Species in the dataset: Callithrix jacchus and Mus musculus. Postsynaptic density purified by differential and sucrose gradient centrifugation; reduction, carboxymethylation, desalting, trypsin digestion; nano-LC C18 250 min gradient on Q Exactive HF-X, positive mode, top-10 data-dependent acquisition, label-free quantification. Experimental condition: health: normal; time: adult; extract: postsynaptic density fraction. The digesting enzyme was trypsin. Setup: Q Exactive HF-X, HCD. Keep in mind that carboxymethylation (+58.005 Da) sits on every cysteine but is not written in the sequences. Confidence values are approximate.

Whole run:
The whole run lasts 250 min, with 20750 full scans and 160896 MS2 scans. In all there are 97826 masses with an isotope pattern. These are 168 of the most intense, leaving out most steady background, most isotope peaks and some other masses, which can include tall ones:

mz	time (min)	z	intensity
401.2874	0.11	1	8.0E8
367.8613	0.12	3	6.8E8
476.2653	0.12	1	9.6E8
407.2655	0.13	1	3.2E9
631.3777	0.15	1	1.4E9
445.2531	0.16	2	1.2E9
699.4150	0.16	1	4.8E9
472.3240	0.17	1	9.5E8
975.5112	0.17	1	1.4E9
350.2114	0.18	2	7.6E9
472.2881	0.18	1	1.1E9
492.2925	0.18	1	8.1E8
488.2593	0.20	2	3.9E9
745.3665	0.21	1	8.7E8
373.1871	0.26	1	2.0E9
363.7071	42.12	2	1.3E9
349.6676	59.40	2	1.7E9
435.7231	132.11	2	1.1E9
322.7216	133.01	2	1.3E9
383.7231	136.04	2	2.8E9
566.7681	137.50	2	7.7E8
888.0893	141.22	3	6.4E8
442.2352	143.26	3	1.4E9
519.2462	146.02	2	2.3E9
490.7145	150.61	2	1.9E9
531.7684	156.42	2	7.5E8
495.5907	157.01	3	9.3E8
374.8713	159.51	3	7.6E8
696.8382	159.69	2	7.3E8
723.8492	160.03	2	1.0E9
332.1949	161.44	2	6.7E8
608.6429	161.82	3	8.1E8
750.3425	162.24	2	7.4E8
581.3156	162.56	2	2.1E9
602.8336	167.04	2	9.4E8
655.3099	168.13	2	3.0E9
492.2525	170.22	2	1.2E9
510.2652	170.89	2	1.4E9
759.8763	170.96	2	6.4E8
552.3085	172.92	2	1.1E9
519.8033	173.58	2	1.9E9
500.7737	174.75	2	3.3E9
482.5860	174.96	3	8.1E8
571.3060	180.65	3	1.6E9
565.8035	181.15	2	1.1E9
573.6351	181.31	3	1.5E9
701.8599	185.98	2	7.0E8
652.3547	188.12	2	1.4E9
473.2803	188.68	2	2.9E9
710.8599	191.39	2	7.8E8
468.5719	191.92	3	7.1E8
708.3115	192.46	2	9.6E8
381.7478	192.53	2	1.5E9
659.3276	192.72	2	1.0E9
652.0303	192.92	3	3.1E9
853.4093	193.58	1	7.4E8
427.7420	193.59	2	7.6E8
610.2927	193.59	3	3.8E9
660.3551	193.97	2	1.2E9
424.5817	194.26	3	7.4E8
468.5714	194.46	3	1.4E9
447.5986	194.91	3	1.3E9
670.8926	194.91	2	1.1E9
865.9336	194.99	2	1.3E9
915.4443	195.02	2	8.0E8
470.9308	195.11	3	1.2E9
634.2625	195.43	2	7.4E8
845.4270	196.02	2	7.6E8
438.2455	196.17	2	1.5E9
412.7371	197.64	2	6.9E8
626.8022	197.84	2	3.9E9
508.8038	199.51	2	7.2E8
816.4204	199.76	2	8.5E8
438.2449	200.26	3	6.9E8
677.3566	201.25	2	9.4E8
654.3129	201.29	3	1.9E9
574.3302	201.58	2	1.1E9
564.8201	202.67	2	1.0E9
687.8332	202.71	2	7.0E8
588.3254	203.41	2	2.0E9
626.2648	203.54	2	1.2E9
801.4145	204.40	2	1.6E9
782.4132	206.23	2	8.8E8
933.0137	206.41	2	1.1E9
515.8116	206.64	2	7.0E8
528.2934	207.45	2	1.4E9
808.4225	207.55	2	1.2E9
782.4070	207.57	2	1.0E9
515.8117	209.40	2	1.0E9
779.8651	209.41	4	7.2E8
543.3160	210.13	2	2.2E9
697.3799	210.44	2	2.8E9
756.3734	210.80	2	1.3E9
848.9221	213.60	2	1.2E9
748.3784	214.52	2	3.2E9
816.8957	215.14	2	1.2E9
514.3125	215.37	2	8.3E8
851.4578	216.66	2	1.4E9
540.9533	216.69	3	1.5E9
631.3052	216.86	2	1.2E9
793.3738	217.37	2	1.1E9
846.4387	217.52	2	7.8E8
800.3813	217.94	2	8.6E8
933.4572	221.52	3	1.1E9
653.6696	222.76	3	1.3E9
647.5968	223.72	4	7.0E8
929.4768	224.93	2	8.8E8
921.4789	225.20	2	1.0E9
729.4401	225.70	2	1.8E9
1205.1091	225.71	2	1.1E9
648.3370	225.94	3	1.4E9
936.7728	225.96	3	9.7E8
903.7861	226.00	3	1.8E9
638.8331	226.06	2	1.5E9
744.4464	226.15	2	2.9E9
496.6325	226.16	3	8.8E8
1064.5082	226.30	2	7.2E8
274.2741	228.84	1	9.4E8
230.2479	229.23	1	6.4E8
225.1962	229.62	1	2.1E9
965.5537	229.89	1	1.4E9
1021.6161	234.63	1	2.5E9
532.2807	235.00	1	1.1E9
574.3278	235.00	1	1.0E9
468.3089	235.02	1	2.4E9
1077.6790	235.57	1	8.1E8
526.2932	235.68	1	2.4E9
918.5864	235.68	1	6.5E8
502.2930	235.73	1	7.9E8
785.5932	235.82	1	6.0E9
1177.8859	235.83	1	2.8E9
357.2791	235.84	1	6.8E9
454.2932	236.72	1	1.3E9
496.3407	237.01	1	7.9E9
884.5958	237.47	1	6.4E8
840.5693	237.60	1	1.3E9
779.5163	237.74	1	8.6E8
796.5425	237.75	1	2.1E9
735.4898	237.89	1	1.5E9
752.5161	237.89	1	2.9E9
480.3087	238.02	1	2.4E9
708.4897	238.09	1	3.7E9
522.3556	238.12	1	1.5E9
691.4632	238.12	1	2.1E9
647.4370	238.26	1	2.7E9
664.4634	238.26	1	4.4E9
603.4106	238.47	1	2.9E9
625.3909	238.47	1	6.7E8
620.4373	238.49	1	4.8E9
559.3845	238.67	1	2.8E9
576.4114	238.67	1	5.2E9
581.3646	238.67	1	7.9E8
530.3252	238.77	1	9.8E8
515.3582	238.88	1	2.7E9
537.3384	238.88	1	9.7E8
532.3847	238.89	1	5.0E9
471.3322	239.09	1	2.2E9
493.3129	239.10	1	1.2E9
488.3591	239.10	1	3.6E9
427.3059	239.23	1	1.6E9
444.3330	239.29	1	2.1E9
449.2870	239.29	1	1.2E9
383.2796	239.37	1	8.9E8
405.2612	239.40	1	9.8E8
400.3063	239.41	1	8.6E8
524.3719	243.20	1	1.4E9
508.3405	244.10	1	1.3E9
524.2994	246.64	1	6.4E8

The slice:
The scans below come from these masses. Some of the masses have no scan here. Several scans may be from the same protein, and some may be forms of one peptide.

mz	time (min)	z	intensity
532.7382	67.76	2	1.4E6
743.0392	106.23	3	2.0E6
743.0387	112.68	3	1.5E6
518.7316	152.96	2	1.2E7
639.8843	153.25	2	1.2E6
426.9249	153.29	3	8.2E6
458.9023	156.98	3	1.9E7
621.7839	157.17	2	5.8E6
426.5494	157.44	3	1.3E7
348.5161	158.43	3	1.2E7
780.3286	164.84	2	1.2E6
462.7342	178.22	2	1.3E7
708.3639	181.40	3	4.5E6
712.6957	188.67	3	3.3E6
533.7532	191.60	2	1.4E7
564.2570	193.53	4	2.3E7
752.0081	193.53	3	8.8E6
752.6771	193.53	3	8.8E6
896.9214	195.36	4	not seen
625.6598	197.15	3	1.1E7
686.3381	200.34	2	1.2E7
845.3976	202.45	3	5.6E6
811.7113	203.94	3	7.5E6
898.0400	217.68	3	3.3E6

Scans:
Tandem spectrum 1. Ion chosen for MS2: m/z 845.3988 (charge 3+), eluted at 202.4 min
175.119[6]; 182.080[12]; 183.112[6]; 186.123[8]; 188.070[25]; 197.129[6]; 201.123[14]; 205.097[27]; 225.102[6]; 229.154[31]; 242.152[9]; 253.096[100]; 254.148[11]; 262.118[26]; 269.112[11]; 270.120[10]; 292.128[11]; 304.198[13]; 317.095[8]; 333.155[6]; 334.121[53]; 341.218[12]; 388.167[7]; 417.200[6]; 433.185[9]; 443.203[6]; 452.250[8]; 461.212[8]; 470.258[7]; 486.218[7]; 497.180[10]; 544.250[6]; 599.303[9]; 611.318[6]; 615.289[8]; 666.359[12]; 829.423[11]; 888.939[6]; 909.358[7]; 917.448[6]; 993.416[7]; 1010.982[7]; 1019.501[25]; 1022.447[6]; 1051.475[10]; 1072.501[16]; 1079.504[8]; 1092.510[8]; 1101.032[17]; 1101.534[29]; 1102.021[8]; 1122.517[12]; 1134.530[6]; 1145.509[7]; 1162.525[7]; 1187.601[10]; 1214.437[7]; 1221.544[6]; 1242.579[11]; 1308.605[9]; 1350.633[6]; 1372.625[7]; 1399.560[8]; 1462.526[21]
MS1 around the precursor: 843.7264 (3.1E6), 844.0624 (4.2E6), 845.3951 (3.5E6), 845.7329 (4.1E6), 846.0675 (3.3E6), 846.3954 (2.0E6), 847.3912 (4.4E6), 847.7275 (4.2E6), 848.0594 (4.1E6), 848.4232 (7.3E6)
Peaks accounted for:
205.097  y1
262.118  y2
333.155  y3
334.121  b2
433.185  b3-CH4SO
443.203  y4-H2O
461.212  y4
497.180  b3
666.359  int. PSDRPL
1010.982  y18-NH3^2+
1019.501  y18^2+
1092.510  b18-H2O^2+
1101.032  y19^2+
1101.534  y19^2+ isotope
1134.530  a9
1145.509  b9-NH3
1162.525  b9
Proposed sequence: WM(+15.99)YPSDRPLPSNDKEQLQAGW [85%]

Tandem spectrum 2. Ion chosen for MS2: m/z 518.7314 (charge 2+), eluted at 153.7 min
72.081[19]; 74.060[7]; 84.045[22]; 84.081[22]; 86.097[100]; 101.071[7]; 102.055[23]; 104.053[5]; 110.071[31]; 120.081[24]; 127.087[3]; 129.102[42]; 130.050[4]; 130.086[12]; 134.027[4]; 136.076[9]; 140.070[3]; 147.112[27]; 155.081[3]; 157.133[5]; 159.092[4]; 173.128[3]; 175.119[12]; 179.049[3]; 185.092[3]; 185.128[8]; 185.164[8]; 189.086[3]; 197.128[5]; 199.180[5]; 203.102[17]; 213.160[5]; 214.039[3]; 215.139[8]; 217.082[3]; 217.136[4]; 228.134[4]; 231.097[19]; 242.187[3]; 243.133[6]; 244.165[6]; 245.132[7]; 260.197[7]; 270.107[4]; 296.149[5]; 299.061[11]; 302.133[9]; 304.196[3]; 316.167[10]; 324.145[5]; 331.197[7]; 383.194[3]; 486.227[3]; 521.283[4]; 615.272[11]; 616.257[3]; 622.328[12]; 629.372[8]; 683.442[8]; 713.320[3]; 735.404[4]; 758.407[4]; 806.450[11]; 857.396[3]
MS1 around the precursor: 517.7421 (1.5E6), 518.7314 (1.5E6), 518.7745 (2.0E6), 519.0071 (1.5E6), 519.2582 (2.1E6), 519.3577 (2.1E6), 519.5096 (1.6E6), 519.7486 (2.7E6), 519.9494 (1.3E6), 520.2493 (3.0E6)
Peaks accounted for:
84.045  immonium E-H2O
84.081  immonium K-NH3
86.097  immonium L/I
102.055  immonium E
110.071  immonium H
129.102  y1-H2O
130.086  y1-NH3
136.076  immonium Y
147.112  y1
159.092  immonium W
242.187  y2-H2O
260.197  y2
296.149  a2
324.145  b2
616.257  b4
713.320  y5
Proposed sequence: HWYECLK [95%]

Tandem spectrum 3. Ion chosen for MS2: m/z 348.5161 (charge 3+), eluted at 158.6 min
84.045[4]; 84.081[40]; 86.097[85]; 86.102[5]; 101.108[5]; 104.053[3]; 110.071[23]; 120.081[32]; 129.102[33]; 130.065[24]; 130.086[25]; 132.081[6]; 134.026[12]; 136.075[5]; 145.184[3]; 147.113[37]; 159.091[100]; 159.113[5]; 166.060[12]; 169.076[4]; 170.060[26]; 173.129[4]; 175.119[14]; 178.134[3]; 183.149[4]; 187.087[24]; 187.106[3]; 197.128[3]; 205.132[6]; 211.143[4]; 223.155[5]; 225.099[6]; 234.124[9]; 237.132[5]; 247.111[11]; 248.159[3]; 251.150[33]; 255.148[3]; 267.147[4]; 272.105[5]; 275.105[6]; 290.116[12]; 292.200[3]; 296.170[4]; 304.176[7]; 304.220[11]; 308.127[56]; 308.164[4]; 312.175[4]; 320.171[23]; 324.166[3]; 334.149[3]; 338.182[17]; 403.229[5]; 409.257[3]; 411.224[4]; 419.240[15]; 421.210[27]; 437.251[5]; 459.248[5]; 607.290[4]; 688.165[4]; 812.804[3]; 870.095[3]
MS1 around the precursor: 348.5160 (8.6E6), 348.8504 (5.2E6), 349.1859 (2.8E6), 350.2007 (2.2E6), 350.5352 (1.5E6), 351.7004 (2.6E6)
Peaks accounted for:
84.081  immonium K-NH3
86.097  immonium L/I
101.108  immonium K
110.071  immonium H
129.102  y1-H2O
130.086  y1-NH3
147.113  y1
159.091  immonium W
159.113  int. SV-CO
187.106  int. SV
223.155  a2
225.099  int. HS
247.111  int. LC-CO
251.150  b2
275.105  int. LC
290.116  y2-H2O
308.127  y2
320.171  b3-H2O
324.166  int. HSV
338.182  b3
409.257  a4
419.240  b4-H2O
421.210  y3
437.251  b4
607.290  y4
Proposed sequence: LHSVWLCK [99%]

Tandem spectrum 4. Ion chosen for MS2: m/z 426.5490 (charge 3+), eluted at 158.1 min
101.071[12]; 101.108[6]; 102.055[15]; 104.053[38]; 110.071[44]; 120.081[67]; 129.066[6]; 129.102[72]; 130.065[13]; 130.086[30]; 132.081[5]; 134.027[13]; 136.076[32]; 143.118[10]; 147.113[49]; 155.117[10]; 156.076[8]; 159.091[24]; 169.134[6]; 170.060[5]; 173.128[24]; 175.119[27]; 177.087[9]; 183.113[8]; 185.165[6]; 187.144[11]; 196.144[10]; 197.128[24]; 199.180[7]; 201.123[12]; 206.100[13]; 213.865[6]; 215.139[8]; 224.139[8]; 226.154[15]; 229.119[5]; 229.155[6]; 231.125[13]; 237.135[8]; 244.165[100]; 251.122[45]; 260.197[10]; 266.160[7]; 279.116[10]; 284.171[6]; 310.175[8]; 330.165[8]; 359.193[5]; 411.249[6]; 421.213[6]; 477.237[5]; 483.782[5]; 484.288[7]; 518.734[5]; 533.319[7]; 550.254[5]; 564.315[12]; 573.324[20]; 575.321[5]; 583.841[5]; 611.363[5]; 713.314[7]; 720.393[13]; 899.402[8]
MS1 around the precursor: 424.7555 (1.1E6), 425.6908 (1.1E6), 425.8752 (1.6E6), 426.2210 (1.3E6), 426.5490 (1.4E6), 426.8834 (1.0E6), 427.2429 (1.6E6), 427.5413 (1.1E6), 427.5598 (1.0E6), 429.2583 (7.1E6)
Against scan 2, this peptide measures about 241.18 Da heavier. The peaks in common include that scan's y1, y2 and y5.
Peaks accounted for:
101.108  immonium K
102.055  immonium E
110.071  immonium H
129.102  y1-H2O
130.086  y1-NH3
136.076  immonium Y
147.113  y1
159.091  immonium W
260.197  y2
421.213  y3
518.734  y7^2+
550.254  y4
713.314  y5
899.402  y6
Proposed sequence: LKHWYECLK [99%]

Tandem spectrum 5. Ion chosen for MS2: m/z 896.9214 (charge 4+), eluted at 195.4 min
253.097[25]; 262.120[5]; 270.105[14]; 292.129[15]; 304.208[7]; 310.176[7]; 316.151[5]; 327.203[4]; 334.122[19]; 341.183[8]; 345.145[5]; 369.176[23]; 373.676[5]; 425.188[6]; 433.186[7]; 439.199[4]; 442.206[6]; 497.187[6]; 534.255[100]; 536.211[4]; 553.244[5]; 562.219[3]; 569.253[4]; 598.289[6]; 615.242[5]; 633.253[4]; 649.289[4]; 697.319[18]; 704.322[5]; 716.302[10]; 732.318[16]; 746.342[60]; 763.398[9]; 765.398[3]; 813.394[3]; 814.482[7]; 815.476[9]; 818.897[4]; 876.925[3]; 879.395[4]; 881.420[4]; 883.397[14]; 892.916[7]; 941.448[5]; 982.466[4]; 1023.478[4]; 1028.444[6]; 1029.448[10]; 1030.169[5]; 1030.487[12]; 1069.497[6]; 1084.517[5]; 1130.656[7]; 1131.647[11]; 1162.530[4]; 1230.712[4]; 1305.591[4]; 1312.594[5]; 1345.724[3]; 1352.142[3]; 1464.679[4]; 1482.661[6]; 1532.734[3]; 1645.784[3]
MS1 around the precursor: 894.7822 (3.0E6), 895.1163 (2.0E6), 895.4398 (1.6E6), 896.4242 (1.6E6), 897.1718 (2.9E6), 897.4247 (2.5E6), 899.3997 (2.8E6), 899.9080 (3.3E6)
Against scan 1, this peptide measures about 1050.48 Da heavier. The peaks in common include scan 1's b2, b3 and b9. Shifted by that mass: that scan's y2 to 1312.594 (y12 here).
Peaks accounted for:
334.122  b2
373.676  y7^2+
433.186  b3-CH4SO
442.206  y8^2+
497.187  b3
649.289  y6
746.342  y7
876.925  y16^2+
883.397  y8
941.448  y17^2+
982.466  y9
1030.169  y28^3+
1069.497  y10
1084.517  y29^3+
1162.530  b9
1312.594  y12
Proposed sequence: WM(+15.99)YPSDRPLPSNDKEQLQAGWSVHPSGQSDR [90%]

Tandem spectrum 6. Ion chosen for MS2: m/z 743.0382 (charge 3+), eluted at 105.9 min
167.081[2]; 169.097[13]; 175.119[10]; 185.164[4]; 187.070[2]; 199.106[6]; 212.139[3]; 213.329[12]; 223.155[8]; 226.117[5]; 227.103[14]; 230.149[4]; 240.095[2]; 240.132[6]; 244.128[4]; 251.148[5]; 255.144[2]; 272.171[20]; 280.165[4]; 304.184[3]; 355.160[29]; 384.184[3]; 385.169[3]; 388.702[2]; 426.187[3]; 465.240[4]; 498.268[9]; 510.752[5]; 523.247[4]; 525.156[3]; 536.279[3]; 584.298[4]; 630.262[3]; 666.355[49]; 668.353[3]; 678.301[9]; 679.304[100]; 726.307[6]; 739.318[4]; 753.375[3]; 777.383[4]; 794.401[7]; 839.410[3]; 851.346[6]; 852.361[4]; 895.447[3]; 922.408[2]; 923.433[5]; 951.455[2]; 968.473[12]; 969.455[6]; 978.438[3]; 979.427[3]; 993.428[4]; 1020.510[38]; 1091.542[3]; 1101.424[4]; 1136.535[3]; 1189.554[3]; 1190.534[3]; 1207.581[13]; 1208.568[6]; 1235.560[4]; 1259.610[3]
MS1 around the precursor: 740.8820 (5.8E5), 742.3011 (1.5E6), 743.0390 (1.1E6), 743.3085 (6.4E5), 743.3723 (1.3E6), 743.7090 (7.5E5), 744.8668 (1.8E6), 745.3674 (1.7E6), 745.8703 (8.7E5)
Peaks accounted for:
175.119  y1
212.139  b2-H2O
230.149  b2
240.132  int. PAA
255.144  y2-NH3
272.171  y2
355.160  int. PQE
384.184  y3-NH3
385.169  int. EPAS
388.702  y7-H2O^2+
498.268  y4
510.752  y9^2+
523.247  int. PQEPA
584.298  b5
666.355  y6
777.383  y7-NH3
794.401  y7
839.410  b8
951.455  b9-NH3
968.473  b9
969.455  b19-H2O^2+
1020.510  y9
1091.542  y10
1207.581  b12
Proposed sequence: TKPQEPASEPAAPEQPAPEPR [99%]

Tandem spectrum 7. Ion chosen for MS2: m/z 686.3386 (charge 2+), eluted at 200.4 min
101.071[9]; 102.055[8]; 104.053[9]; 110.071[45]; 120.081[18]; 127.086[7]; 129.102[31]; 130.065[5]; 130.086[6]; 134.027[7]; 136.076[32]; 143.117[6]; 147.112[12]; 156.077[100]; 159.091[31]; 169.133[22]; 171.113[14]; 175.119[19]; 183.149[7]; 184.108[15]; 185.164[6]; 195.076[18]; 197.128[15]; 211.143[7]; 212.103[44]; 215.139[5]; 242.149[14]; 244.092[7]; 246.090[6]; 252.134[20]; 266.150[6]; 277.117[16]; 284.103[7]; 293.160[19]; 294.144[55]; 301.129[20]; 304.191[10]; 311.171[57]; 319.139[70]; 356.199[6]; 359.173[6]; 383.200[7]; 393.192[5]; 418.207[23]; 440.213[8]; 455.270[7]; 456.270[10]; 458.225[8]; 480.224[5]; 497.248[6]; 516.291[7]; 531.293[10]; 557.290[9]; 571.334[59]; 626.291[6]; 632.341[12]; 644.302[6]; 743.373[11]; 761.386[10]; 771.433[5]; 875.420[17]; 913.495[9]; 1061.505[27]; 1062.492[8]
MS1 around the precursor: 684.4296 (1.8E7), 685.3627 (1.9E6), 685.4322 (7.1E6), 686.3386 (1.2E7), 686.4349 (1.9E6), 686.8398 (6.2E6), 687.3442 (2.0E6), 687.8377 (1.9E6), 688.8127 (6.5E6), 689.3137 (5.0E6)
Peaks accounted for:
102.055  immonium E
110.071  immonium H
136.076  immonium Y
156.077  y1
159.091  immonium W
169.133  int. PV-CO
184.108  a2
195.076  b2-NH3
197.128  int. PV
212.103  b2
215.139  int. TL
244.092  int. NE
293.160  b3-H2O
294.144  b3-NH3
301.129  y2-H2O
311.171  b3
319.139  y2
418.207  y3
458.225  int. NETL
480.224  b4-NH3
497.248  b4
531.293  y4
626.291  int. PVWNE
632.341  y5
743.373  y6-H2O
761.386  y6
875.420  y7
1061.505  y8
Proposed sequence: NPVWNETLVYH [99%]

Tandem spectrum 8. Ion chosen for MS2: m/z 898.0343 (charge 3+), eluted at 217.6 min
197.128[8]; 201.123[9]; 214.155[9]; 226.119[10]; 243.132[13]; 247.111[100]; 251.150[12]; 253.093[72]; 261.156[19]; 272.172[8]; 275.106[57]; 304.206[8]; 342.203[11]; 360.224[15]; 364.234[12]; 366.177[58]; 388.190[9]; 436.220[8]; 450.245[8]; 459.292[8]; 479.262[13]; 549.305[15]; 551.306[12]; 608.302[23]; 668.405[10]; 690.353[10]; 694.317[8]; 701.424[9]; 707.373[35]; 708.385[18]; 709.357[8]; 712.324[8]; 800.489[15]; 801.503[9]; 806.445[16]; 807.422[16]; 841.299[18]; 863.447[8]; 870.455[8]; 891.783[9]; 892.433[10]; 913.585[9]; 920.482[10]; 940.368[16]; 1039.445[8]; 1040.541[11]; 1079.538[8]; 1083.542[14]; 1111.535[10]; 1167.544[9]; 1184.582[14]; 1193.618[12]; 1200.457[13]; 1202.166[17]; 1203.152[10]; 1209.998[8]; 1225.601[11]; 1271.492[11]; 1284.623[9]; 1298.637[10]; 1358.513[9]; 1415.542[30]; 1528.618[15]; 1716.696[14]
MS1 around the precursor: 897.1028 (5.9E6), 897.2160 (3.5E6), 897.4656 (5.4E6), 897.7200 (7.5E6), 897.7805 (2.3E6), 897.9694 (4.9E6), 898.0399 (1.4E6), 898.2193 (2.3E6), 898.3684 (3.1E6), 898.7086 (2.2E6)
Peaks accounted for:
247.111  a2
275.106  b2
388.190  b3
436.220  y3
841.299  y6
940.368  y7
1039.445  y8
1200.457  y9
1271.492  y10
1358.513  y11
1415.542  y12
1528.618  y13
1716.696  y15
Proposed sequence: CILCGEQLGMLGSACVVCEDCKK [99%]
Probable second peptide in the scan: DHIIEVVGSSM(+15.99)PLIGDHQDEDKQLIVELVVNK (4+), giving b2 253.093, y2 261.156, y3 360.224, b3 366.177, y4 459.292, b4 479.262, b5 608.302, b6 707.373, y7 800.489

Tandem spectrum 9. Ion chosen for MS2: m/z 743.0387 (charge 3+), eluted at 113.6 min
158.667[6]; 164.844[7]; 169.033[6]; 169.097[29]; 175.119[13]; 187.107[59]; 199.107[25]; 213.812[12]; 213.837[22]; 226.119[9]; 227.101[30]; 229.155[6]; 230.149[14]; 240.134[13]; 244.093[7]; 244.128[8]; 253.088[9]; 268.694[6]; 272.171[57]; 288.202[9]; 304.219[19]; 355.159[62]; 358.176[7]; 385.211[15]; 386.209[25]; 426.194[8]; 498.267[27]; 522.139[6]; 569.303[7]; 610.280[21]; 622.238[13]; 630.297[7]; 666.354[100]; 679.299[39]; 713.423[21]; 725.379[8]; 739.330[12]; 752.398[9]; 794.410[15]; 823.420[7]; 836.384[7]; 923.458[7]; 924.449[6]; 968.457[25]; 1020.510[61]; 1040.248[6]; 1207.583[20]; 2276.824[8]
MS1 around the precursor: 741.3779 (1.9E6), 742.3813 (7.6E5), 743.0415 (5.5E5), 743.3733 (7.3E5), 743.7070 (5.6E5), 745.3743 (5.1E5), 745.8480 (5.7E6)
The same precursor as scan 6, but 8 min later. Shared peaks include that scan's b9, b12, y1, y2, y4, y6, y7 and y9.
Peaks accounted for:
175.119  y1
230.149  b2
240.134  int. PAA
272.171  y2
355.159  int. PQE
426.194  int. QEPA
498.267  y4
569.303  y5
610.280  int. PQEPAS
666.354  y6
752.398  b7
794.410  y7
923.458  y8
968.457  b9
1020.510  y9
1207.583  b12
Proposed sequence: TKPQEPASEPAAPEQPAPEPR [99%]

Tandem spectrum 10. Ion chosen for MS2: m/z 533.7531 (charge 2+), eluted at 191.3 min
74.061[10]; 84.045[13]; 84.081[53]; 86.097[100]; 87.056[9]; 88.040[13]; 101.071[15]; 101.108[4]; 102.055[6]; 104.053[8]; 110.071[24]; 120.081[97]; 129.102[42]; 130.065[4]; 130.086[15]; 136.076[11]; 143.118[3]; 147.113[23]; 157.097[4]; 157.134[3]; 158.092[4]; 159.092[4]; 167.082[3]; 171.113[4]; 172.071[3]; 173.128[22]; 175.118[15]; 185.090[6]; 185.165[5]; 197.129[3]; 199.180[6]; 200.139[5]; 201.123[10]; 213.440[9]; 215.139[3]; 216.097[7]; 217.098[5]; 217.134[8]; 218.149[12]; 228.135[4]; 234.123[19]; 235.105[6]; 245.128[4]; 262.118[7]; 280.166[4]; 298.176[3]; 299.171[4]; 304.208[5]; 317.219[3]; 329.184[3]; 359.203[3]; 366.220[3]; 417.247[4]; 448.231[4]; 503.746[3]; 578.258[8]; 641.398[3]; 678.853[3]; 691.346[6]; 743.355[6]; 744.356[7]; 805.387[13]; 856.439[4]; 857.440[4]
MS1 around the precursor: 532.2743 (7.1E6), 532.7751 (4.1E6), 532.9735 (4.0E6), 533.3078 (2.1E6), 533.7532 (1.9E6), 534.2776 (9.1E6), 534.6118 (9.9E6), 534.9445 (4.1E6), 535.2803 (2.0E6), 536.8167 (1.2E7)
Peaks accounted for:
84.045  immonium E-H2O
86.097  immonium L/I
87.056  a1
102.055  immonium E
120.081  immonium F
158.092  y1-NH3
175.118  y1
234.123  a2
262.118  b2
417.247  y3
578.258  y4
691.346  y5
805.387  y6
Proposed sequence: NFNICLER [98%]

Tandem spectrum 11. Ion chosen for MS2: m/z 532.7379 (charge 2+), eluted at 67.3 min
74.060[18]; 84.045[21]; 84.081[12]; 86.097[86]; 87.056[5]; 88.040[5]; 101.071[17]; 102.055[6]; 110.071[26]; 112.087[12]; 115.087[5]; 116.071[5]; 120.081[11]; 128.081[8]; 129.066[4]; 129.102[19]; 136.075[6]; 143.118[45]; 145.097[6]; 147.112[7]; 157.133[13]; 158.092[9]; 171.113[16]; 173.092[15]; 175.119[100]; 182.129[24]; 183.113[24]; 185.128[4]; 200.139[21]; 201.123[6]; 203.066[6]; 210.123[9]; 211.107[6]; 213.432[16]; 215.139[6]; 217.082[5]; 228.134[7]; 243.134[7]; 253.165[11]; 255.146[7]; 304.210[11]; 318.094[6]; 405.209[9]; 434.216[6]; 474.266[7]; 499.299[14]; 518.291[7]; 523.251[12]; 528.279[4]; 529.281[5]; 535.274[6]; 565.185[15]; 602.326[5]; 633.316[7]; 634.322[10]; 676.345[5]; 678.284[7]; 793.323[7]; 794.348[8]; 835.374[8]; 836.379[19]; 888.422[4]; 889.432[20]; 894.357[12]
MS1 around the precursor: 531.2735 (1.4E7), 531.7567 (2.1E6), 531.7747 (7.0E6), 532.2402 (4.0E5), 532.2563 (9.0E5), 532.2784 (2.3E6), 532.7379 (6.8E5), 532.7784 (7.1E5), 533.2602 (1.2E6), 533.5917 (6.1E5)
Peaks accounted for:
74.060  immonium T
84.045  immonium E-H2O
86.097  immonium L/I
88.040  immonium D
101.071  immonium Q
102.055  immonium E
112.087  immonium R-NH3
143.118  a2
158.092  y1-NH3
171.113  b2
175.119  y1
434.216  y3
678.284  y5
793.323  y6
894.357  y7
Proposed sequence: GITDEDMQR [98%]

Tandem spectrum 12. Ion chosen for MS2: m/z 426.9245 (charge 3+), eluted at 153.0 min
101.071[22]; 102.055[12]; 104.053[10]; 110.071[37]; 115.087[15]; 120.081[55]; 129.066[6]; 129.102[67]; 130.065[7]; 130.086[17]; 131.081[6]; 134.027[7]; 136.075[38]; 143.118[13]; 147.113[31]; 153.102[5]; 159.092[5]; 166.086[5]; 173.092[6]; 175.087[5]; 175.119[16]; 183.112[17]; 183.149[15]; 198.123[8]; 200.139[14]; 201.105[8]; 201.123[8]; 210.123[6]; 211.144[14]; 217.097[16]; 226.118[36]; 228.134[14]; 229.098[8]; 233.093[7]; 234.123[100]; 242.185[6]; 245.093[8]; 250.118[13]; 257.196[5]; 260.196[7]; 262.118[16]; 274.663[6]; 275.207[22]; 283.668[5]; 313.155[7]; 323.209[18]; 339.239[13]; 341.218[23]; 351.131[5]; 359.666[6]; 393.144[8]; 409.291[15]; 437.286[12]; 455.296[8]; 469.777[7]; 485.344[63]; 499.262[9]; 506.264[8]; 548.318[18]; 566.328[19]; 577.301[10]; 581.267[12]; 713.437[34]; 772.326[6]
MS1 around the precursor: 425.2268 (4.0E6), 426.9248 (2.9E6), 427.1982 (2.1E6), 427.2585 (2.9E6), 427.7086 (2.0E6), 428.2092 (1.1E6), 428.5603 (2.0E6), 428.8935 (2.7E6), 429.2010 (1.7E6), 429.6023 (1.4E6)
Peaks accounted for:
101.071  a1
104.053  immonium M
129.102  y1-H2O
130.086  y1-NH3
147.113  y1
200.139  a2
210.123  b2-H2O
228.134  b2
257.196  y2-H2O
275.207  y2
323.209  b3-H2O
339.239  int. PIK
341.218  b3
469.777  y8^2+
485.344  y4
548.318  b5-H2O
566.328  b5
713.437  y6
Proposed sequence: QVLPQPMPIKK [99%]

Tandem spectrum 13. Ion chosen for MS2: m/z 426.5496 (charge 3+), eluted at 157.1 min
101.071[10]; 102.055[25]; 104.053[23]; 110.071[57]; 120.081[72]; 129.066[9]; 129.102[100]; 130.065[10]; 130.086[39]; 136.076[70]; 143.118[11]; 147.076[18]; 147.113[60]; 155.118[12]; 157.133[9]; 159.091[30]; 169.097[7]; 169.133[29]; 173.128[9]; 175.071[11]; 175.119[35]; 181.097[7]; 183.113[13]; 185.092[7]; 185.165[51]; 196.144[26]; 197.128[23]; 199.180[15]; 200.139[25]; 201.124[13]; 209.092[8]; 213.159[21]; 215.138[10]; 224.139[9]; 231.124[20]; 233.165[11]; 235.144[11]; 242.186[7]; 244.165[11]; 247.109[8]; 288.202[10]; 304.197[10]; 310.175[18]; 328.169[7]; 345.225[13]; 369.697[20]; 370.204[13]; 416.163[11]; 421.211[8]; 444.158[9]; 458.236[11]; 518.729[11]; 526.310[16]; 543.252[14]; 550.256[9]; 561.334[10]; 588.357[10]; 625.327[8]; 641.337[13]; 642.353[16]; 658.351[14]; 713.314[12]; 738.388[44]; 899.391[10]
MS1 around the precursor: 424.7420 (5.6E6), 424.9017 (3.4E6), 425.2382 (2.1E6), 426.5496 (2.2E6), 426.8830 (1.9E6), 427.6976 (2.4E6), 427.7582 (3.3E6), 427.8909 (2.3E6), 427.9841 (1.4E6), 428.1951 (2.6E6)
Same precursor as scan 4. The peaks in common include that scan's y1, y3, y4, y5, y6 and y7^2+.
Peaks accounted for:
102.055  immonium E
110.071  immonium H
129.102  y1-H2O
130.086  y1-NH3
136.076  immonium Y
147.113  y1
159.091  immonium W
242.186  b2
421.211  y3
518.729  y7^2+
550.256  y4
713.314  y5
899.391  y6
Proposed sequence: LKHWYECLK [99%]

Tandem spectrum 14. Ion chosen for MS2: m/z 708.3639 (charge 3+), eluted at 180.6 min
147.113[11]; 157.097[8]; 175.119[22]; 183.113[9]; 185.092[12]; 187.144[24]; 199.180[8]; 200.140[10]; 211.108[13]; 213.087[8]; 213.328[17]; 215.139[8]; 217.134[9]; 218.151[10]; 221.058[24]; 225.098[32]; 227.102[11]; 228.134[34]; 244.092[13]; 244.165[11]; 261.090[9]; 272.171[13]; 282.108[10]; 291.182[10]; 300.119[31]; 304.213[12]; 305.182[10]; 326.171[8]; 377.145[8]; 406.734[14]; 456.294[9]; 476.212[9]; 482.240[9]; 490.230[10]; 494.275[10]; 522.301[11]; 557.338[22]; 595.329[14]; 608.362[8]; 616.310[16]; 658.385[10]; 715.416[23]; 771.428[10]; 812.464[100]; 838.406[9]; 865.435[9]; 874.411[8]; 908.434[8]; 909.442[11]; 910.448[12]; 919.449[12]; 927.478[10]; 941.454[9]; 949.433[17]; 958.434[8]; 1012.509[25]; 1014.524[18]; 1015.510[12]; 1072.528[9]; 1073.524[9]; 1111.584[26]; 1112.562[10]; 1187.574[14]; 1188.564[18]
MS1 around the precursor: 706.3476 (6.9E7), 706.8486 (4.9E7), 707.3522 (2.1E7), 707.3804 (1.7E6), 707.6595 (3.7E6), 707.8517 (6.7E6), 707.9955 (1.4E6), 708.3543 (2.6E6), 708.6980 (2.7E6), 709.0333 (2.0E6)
Peaks accounted for:
175.119  y1
217.134  a2
272.171  y2
282.108  int. PSD-H2O
300.119  int. PSD
326.171  int. PEV
406.734  y8^2+
456.294  y4
557.338  y5
616.310  b5
658.385  y6
715.416  y7
812.464  y8
910.448  y9-NH3
927.478  y9
941.454  b8
1012.509  b9
1014.524  y10
1111.584  y11
Proposed sequence: FPDQKPEVAPSDPGTTALPR [99%]

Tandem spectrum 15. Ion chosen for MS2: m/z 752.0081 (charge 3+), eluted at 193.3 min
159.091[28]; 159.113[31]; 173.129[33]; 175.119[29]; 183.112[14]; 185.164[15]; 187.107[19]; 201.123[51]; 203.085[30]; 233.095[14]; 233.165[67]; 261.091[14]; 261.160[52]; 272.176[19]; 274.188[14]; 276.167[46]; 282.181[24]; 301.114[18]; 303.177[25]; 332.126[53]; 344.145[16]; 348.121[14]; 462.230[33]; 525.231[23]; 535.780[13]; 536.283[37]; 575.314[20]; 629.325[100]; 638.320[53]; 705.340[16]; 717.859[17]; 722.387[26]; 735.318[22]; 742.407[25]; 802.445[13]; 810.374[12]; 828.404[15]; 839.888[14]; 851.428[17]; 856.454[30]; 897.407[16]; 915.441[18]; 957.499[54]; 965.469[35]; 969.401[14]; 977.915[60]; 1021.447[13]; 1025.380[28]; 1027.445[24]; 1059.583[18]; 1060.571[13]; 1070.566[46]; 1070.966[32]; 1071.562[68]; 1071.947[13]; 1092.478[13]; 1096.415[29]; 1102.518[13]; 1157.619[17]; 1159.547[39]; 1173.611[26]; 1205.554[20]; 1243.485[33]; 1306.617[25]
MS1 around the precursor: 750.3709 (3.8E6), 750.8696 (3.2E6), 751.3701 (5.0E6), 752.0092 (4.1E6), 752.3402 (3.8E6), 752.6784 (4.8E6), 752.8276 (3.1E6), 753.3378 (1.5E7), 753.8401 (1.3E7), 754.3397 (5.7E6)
Peaks accounted for:
173.129  a2
175.119  y1
183.112  b2-H2O
201.123  b2
276.167  y2
282.181  b3-H2O
348.121  int. SVC
462.230  y4
575.314  y5
717.859  y12^2+
722.387  y6
839.888  y14^2+
851.428  y7
897.407  y15^2+
965.469  y8
969.401  y16-NH3^2+
977.915  y16^2+
1027.445  y17^2+
1070.966  y18^2+
1102.518  y9
1159.547  y10
1306.617  y11
Proposed sequence: ISVCDEDKFGHNEFIGETR [99%]

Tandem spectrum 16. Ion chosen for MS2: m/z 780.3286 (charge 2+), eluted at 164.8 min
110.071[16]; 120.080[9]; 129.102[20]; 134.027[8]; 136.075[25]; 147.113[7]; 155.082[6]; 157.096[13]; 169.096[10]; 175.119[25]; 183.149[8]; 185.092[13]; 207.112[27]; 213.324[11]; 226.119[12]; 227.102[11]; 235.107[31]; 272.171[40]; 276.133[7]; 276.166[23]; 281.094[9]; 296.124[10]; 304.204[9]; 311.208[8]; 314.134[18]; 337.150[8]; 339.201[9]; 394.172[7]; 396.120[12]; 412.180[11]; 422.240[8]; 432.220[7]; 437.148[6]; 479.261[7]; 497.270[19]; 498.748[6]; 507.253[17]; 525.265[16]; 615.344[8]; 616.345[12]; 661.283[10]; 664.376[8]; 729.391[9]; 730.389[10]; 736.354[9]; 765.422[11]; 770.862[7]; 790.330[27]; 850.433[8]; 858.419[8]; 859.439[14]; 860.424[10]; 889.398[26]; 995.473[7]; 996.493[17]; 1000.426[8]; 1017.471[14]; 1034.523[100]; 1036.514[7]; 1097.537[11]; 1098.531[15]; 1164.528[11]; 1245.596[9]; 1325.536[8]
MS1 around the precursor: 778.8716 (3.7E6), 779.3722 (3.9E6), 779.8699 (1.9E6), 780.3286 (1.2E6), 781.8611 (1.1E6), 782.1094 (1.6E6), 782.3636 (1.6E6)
Peaks accounted for:
120.080  immonium F
136.075  immonium Y
175.119  y1
207.112  a2
235.107  b2
396.120  b3
432.220  y3
437.148  int. CFQ
661.283  y5
790.330  y6
889.398  y7
1000.426  y8-NH3
1017.471  y8
1164.528  y9
1325.536  y10
Proposed sequence: YACFQVENDQER [99%]

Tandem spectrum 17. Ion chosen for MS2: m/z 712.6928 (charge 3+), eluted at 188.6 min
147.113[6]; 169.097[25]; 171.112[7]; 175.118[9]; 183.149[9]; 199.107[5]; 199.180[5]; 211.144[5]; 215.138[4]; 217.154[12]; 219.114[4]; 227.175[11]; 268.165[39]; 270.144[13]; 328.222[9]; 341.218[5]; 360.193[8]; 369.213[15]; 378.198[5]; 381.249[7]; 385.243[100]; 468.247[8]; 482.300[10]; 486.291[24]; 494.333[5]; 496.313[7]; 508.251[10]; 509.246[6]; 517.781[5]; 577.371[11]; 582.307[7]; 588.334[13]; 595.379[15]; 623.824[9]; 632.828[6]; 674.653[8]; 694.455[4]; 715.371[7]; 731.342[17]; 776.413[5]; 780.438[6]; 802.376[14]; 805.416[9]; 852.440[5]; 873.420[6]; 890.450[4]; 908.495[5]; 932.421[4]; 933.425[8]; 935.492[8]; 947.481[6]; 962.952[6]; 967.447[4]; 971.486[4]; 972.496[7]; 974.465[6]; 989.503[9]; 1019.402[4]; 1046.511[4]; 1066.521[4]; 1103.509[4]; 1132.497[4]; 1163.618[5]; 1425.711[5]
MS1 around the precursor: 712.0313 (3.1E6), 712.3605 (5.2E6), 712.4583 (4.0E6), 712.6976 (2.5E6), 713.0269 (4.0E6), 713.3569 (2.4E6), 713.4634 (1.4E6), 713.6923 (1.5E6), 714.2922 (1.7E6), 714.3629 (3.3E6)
Peaks accounted for:
175.118  y1
183.149  a2
211.144  b2
674.653  y19^3+
715.371  y7
962.952  y18^2+
967.447  y9
1066.521  y10
1425.711  y13
Proposed sequence: LPPDEASPYVVDHGESGPLR as its M+1 isotope [85%]

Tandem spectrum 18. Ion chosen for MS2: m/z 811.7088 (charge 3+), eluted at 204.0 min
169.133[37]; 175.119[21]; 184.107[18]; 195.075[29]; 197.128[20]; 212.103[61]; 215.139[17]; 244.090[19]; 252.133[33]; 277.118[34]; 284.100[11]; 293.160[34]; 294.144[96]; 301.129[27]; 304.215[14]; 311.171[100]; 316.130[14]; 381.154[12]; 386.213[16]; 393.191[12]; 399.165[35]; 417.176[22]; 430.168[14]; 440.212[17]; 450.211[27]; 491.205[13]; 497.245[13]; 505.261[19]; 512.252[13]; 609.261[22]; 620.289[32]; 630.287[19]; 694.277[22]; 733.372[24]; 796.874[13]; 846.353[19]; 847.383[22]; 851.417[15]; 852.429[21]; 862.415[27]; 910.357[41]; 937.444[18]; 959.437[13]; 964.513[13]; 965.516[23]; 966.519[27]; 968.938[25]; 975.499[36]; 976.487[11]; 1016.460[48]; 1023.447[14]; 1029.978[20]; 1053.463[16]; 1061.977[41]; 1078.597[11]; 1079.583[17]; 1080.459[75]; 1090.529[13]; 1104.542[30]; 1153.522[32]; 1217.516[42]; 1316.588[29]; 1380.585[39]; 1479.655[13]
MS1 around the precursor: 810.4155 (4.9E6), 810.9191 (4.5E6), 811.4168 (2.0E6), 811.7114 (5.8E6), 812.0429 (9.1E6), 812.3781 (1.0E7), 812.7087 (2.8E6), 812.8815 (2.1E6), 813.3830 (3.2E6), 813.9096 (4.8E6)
Compared with scan 7, this peptide measures about 1061.44 Da heavier. Recurring here: scan 7's b2, b3 and b4. Shifted by that mass: scan 7's y1 to 1217.516 (y10 here), y2 to 1380.585 (y11 here), y3 to 1479.655 (y12 here).
Peaks accounted for:
169.133  int. PV-CO
175.119  y1
184.107  a2
195.075  b2-NH3
197.128  int. PV
212.103  b2
215.139  int. TL
244.090  int. NE
293.160  b3-H2O
294.144  b3-NH3
301.129  int. WN
311.171  b3
386.213  y3-CH4SO
430.168  int. WNE
450.211  y3
497.245  b4
609.261  y10^2+
630.287  y5-CH4SO
694.277  y5
796.874  y13^2+
846.353  y7-CH4SO
847.383  y14^2+
910.357  y7
937.444  b8-NH3
959.437  y8-CH4SO
968.938  y16^2+
1016.460  y9-CH4SO
1023.447  y8
1029.978  y17-CH4SO^2+
1053.463  y17-NH3^2+
1061.977  y17^2+
1080.459  y9
1153.522  y10-CH4SO
1217.516  y10
1316.588  y11-CH4SO
1380.585  y11
1479.655  y12
Proposed sequence: NPVWNETLVYHGITDEDM(+15.99)QR [99%]

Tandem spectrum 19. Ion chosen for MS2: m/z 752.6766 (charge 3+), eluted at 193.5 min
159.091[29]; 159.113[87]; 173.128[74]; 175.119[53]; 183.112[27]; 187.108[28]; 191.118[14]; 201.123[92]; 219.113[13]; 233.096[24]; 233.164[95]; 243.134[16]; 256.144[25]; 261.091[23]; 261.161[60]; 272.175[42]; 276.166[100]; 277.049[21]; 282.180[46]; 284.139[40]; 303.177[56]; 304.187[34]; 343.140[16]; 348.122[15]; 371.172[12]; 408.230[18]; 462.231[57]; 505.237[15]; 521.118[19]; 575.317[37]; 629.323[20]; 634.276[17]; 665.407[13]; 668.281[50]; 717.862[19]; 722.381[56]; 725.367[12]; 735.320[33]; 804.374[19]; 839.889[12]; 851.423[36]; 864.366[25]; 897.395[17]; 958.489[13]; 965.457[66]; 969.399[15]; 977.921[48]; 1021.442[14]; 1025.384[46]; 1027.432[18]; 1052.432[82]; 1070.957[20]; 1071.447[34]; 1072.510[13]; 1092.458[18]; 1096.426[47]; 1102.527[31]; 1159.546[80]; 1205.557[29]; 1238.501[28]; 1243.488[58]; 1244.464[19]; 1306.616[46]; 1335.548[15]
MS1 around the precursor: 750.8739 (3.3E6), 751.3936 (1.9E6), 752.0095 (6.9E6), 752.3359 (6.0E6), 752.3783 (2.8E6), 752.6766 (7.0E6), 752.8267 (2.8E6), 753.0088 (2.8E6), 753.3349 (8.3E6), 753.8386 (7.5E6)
Peaks accounted for:
159.113  int. SV-CO
173.128  a2
175.119  y1
183.112  b2-H2O
187.108  int. SV
201.123  b2
233.096  int. VC-CO
233.164  int. FI-CO
261.091  int. VC
261.161  int. FI
276.166  y2
277.049  int. CD
282.180  b3-H2O
348.122  int. SVC
462.231  y4
521.118  int. CDED
575.317  y5
717.862  y12^2+
722.381  y6
839.889  y14^2+
851.423  y7
897.395  y15^2+
965.457  y8
969.399  y16-NH3^2+
977.921  y16^2+
1027.432  y17^2+
1070.957  y18^2+
1102.527  y9
1159.546  y10
1306.616  y11
Proposed sequence: ISVCDEDKFGHNEFIGETR as its M+2 isotope [99%]

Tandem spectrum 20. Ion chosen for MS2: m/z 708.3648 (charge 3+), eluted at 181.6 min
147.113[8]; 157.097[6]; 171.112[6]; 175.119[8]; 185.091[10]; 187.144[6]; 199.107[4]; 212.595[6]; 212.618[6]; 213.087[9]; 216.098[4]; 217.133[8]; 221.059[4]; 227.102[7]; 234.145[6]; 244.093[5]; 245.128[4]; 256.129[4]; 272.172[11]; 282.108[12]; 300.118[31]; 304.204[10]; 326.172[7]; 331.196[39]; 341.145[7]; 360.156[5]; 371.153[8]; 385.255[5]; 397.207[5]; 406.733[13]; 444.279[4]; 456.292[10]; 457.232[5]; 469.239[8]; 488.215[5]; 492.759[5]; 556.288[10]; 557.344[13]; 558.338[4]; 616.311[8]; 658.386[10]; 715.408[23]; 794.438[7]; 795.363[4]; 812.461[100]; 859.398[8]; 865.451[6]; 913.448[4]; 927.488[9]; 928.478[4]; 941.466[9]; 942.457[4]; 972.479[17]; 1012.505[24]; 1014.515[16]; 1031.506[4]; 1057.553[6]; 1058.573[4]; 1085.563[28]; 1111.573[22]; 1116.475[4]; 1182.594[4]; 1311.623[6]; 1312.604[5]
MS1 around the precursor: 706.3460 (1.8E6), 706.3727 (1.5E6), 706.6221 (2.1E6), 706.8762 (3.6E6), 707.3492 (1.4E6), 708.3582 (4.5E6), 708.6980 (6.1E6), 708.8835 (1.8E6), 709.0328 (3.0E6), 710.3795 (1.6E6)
Same precursor as scan 14. The peaks in common include that scan's y5, y6, y7, y8, y8^2+, y9, y10 and y11.
Peaks accounted for:
157.097  int. PS-CO
171.112  int. VA
175.119  y1
185.091  int. PS
199.107  int. PE-CO
213.087  int. PD
216.098  int. DQ-CO
217.133  a2
227.102  int. PE
244.093  int. DQ
245.128  b2
256.129  int. APS
272.172  y2
282.108  int. PSD-H2O
300.118  int. PSD
326.172  int. PEV
341.145  int. PDQ
360.156  b3
371.153  int. APSD
385.255  y3
397.207  int. PEVA
406.733  y8^2+
456.292  y4
469.239  int. PDQK
488.215  b4
556.288  y11^2+
557.344  y5
616.311  b5
658.386  y6
715.408  y7
794.438  y8-H2O
812.461  y8
927.488  y9
941.466  b8
1012.505  b9
1014.515  y10
1111.573  y11
1182.594  y12
1311.623  b12
Proposed sequence: FPDQKPEVAPSDPGTTALPR [99%]

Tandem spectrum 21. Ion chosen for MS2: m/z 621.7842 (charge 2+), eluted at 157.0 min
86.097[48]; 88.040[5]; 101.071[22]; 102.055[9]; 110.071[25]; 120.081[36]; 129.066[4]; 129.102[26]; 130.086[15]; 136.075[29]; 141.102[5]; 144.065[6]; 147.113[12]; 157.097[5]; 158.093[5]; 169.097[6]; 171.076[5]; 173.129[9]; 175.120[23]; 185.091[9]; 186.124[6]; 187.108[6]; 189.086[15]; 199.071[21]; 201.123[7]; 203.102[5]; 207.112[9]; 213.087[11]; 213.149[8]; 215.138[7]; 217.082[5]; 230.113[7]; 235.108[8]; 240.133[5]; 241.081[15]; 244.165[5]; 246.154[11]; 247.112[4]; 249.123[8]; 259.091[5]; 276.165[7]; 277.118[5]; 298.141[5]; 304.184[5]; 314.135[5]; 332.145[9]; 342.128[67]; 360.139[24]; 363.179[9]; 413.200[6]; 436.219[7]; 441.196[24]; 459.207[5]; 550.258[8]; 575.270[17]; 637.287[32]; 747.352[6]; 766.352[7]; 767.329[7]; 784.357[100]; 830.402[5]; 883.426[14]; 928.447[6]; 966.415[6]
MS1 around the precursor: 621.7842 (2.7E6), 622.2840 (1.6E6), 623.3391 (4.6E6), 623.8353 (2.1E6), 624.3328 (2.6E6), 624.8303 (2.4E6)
Peaks accounted for:
88.040  immonium D
120.081  immonium F
144.065  b1
158.093  y1-NH3
173.129  int. TV-CO
175.120  y1
189.086  int. DT-CO
199.071  int. DT-H2O
201.123  int. TV
207.112  int. FS-CO
217.082  int. DT
235.108  int. FS
241.081  b2-H2O
259.091  b2
332.145  a3
342.128  b3-H2O
360.139  b3
436.219  y4
441.196  b4-H2O
459.207  b4
550.258  y5
637.287  y6
766.352  y7-H2O
767.329  y7-NH3
784.357  y7
883.426  y8
Proposed sequence: (+42.01)-TDTVFSNSSSR [99%]

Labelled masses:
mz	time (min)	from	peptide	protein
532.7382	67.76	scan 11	GITDEDMQR	RPH3A
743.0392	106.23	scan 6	TKPQEPASEPAAPEQPAPEPR	RPH3A
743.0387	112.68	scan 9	TKPQEPASEPAAPEQPAPEPR	RPH3A
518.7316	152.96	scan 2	HWYECLK	RPH3A
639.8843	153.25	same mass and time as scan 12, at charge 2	QVLPQPMPIKK	RPH3A
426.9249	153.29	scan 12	QVLPQPMPIKK	RPH3A
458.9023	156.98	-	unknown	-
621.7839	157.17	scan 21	(+42.01)-TDTVFSNSSSR	RPH3A
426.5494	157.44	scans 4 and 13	LKHWYECLK	RPH3A
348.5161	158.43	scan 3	LHSVWLCK	RPH3A
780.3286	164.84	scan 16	YACFQVENDQER	SEC24C
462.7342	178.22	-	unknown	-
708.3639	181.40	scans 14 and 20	FPDQKPEVAPSDPGTTALPR	RPH3A
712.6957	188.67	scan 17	LPPDEASPYVVDHGESGPLR as its M+1 isotope	SEC24C
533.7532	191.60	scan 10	NFNICLER	RPH3A
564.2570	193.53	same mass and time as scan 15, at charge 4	ISVCDEDKFGHNEFIGETR	RPH3A
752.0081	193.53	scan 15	ISVCDEDKFGHNEFIGETR	RPH3A
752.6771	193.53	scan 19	ISVCDEDKFGHNEFIGETR as its M+2 isotope	RPH3A
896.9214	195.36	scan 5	WM(+15.99)YPSDRPLPSNDKEQLQAGWSVHPSGQSDR	RPH3A
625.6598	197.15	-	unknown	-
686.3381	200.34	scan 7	NPVWNETLVYH	RPH3A
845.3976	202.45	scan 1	WM(+15.99)YPSDRPLPSNDKEQLQAGW	RPH3A
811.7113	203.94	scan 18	NPVWNETLVYHGITDEDM(+15.99)QR	RPH3A
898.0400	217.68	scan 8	CILCGEQLGMLGSACVVCEDCKK	RPH3A

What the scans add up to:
- Scans 1, 2, 3, 4, 5, 6, 7, 8, 9, 10, 11, 12, 13, 14, 15, 18, 19, 20 and 21: 15 peptides of Rabphilin-3A (RPH3A, U3D5V8). These scans cover residues 2-43, 98-120, 134-141, 164-195, 310-329, 456-475, 480-498, 511-518 and 665-673 of its 694 residues.
- Scans 16 and 17: 2 peptides of SEC24 homolog C, COPII coat complex component (SEC24C, A0A5F4W819). These scans cover residues 429-448 and 747-758 of its 1118 residues.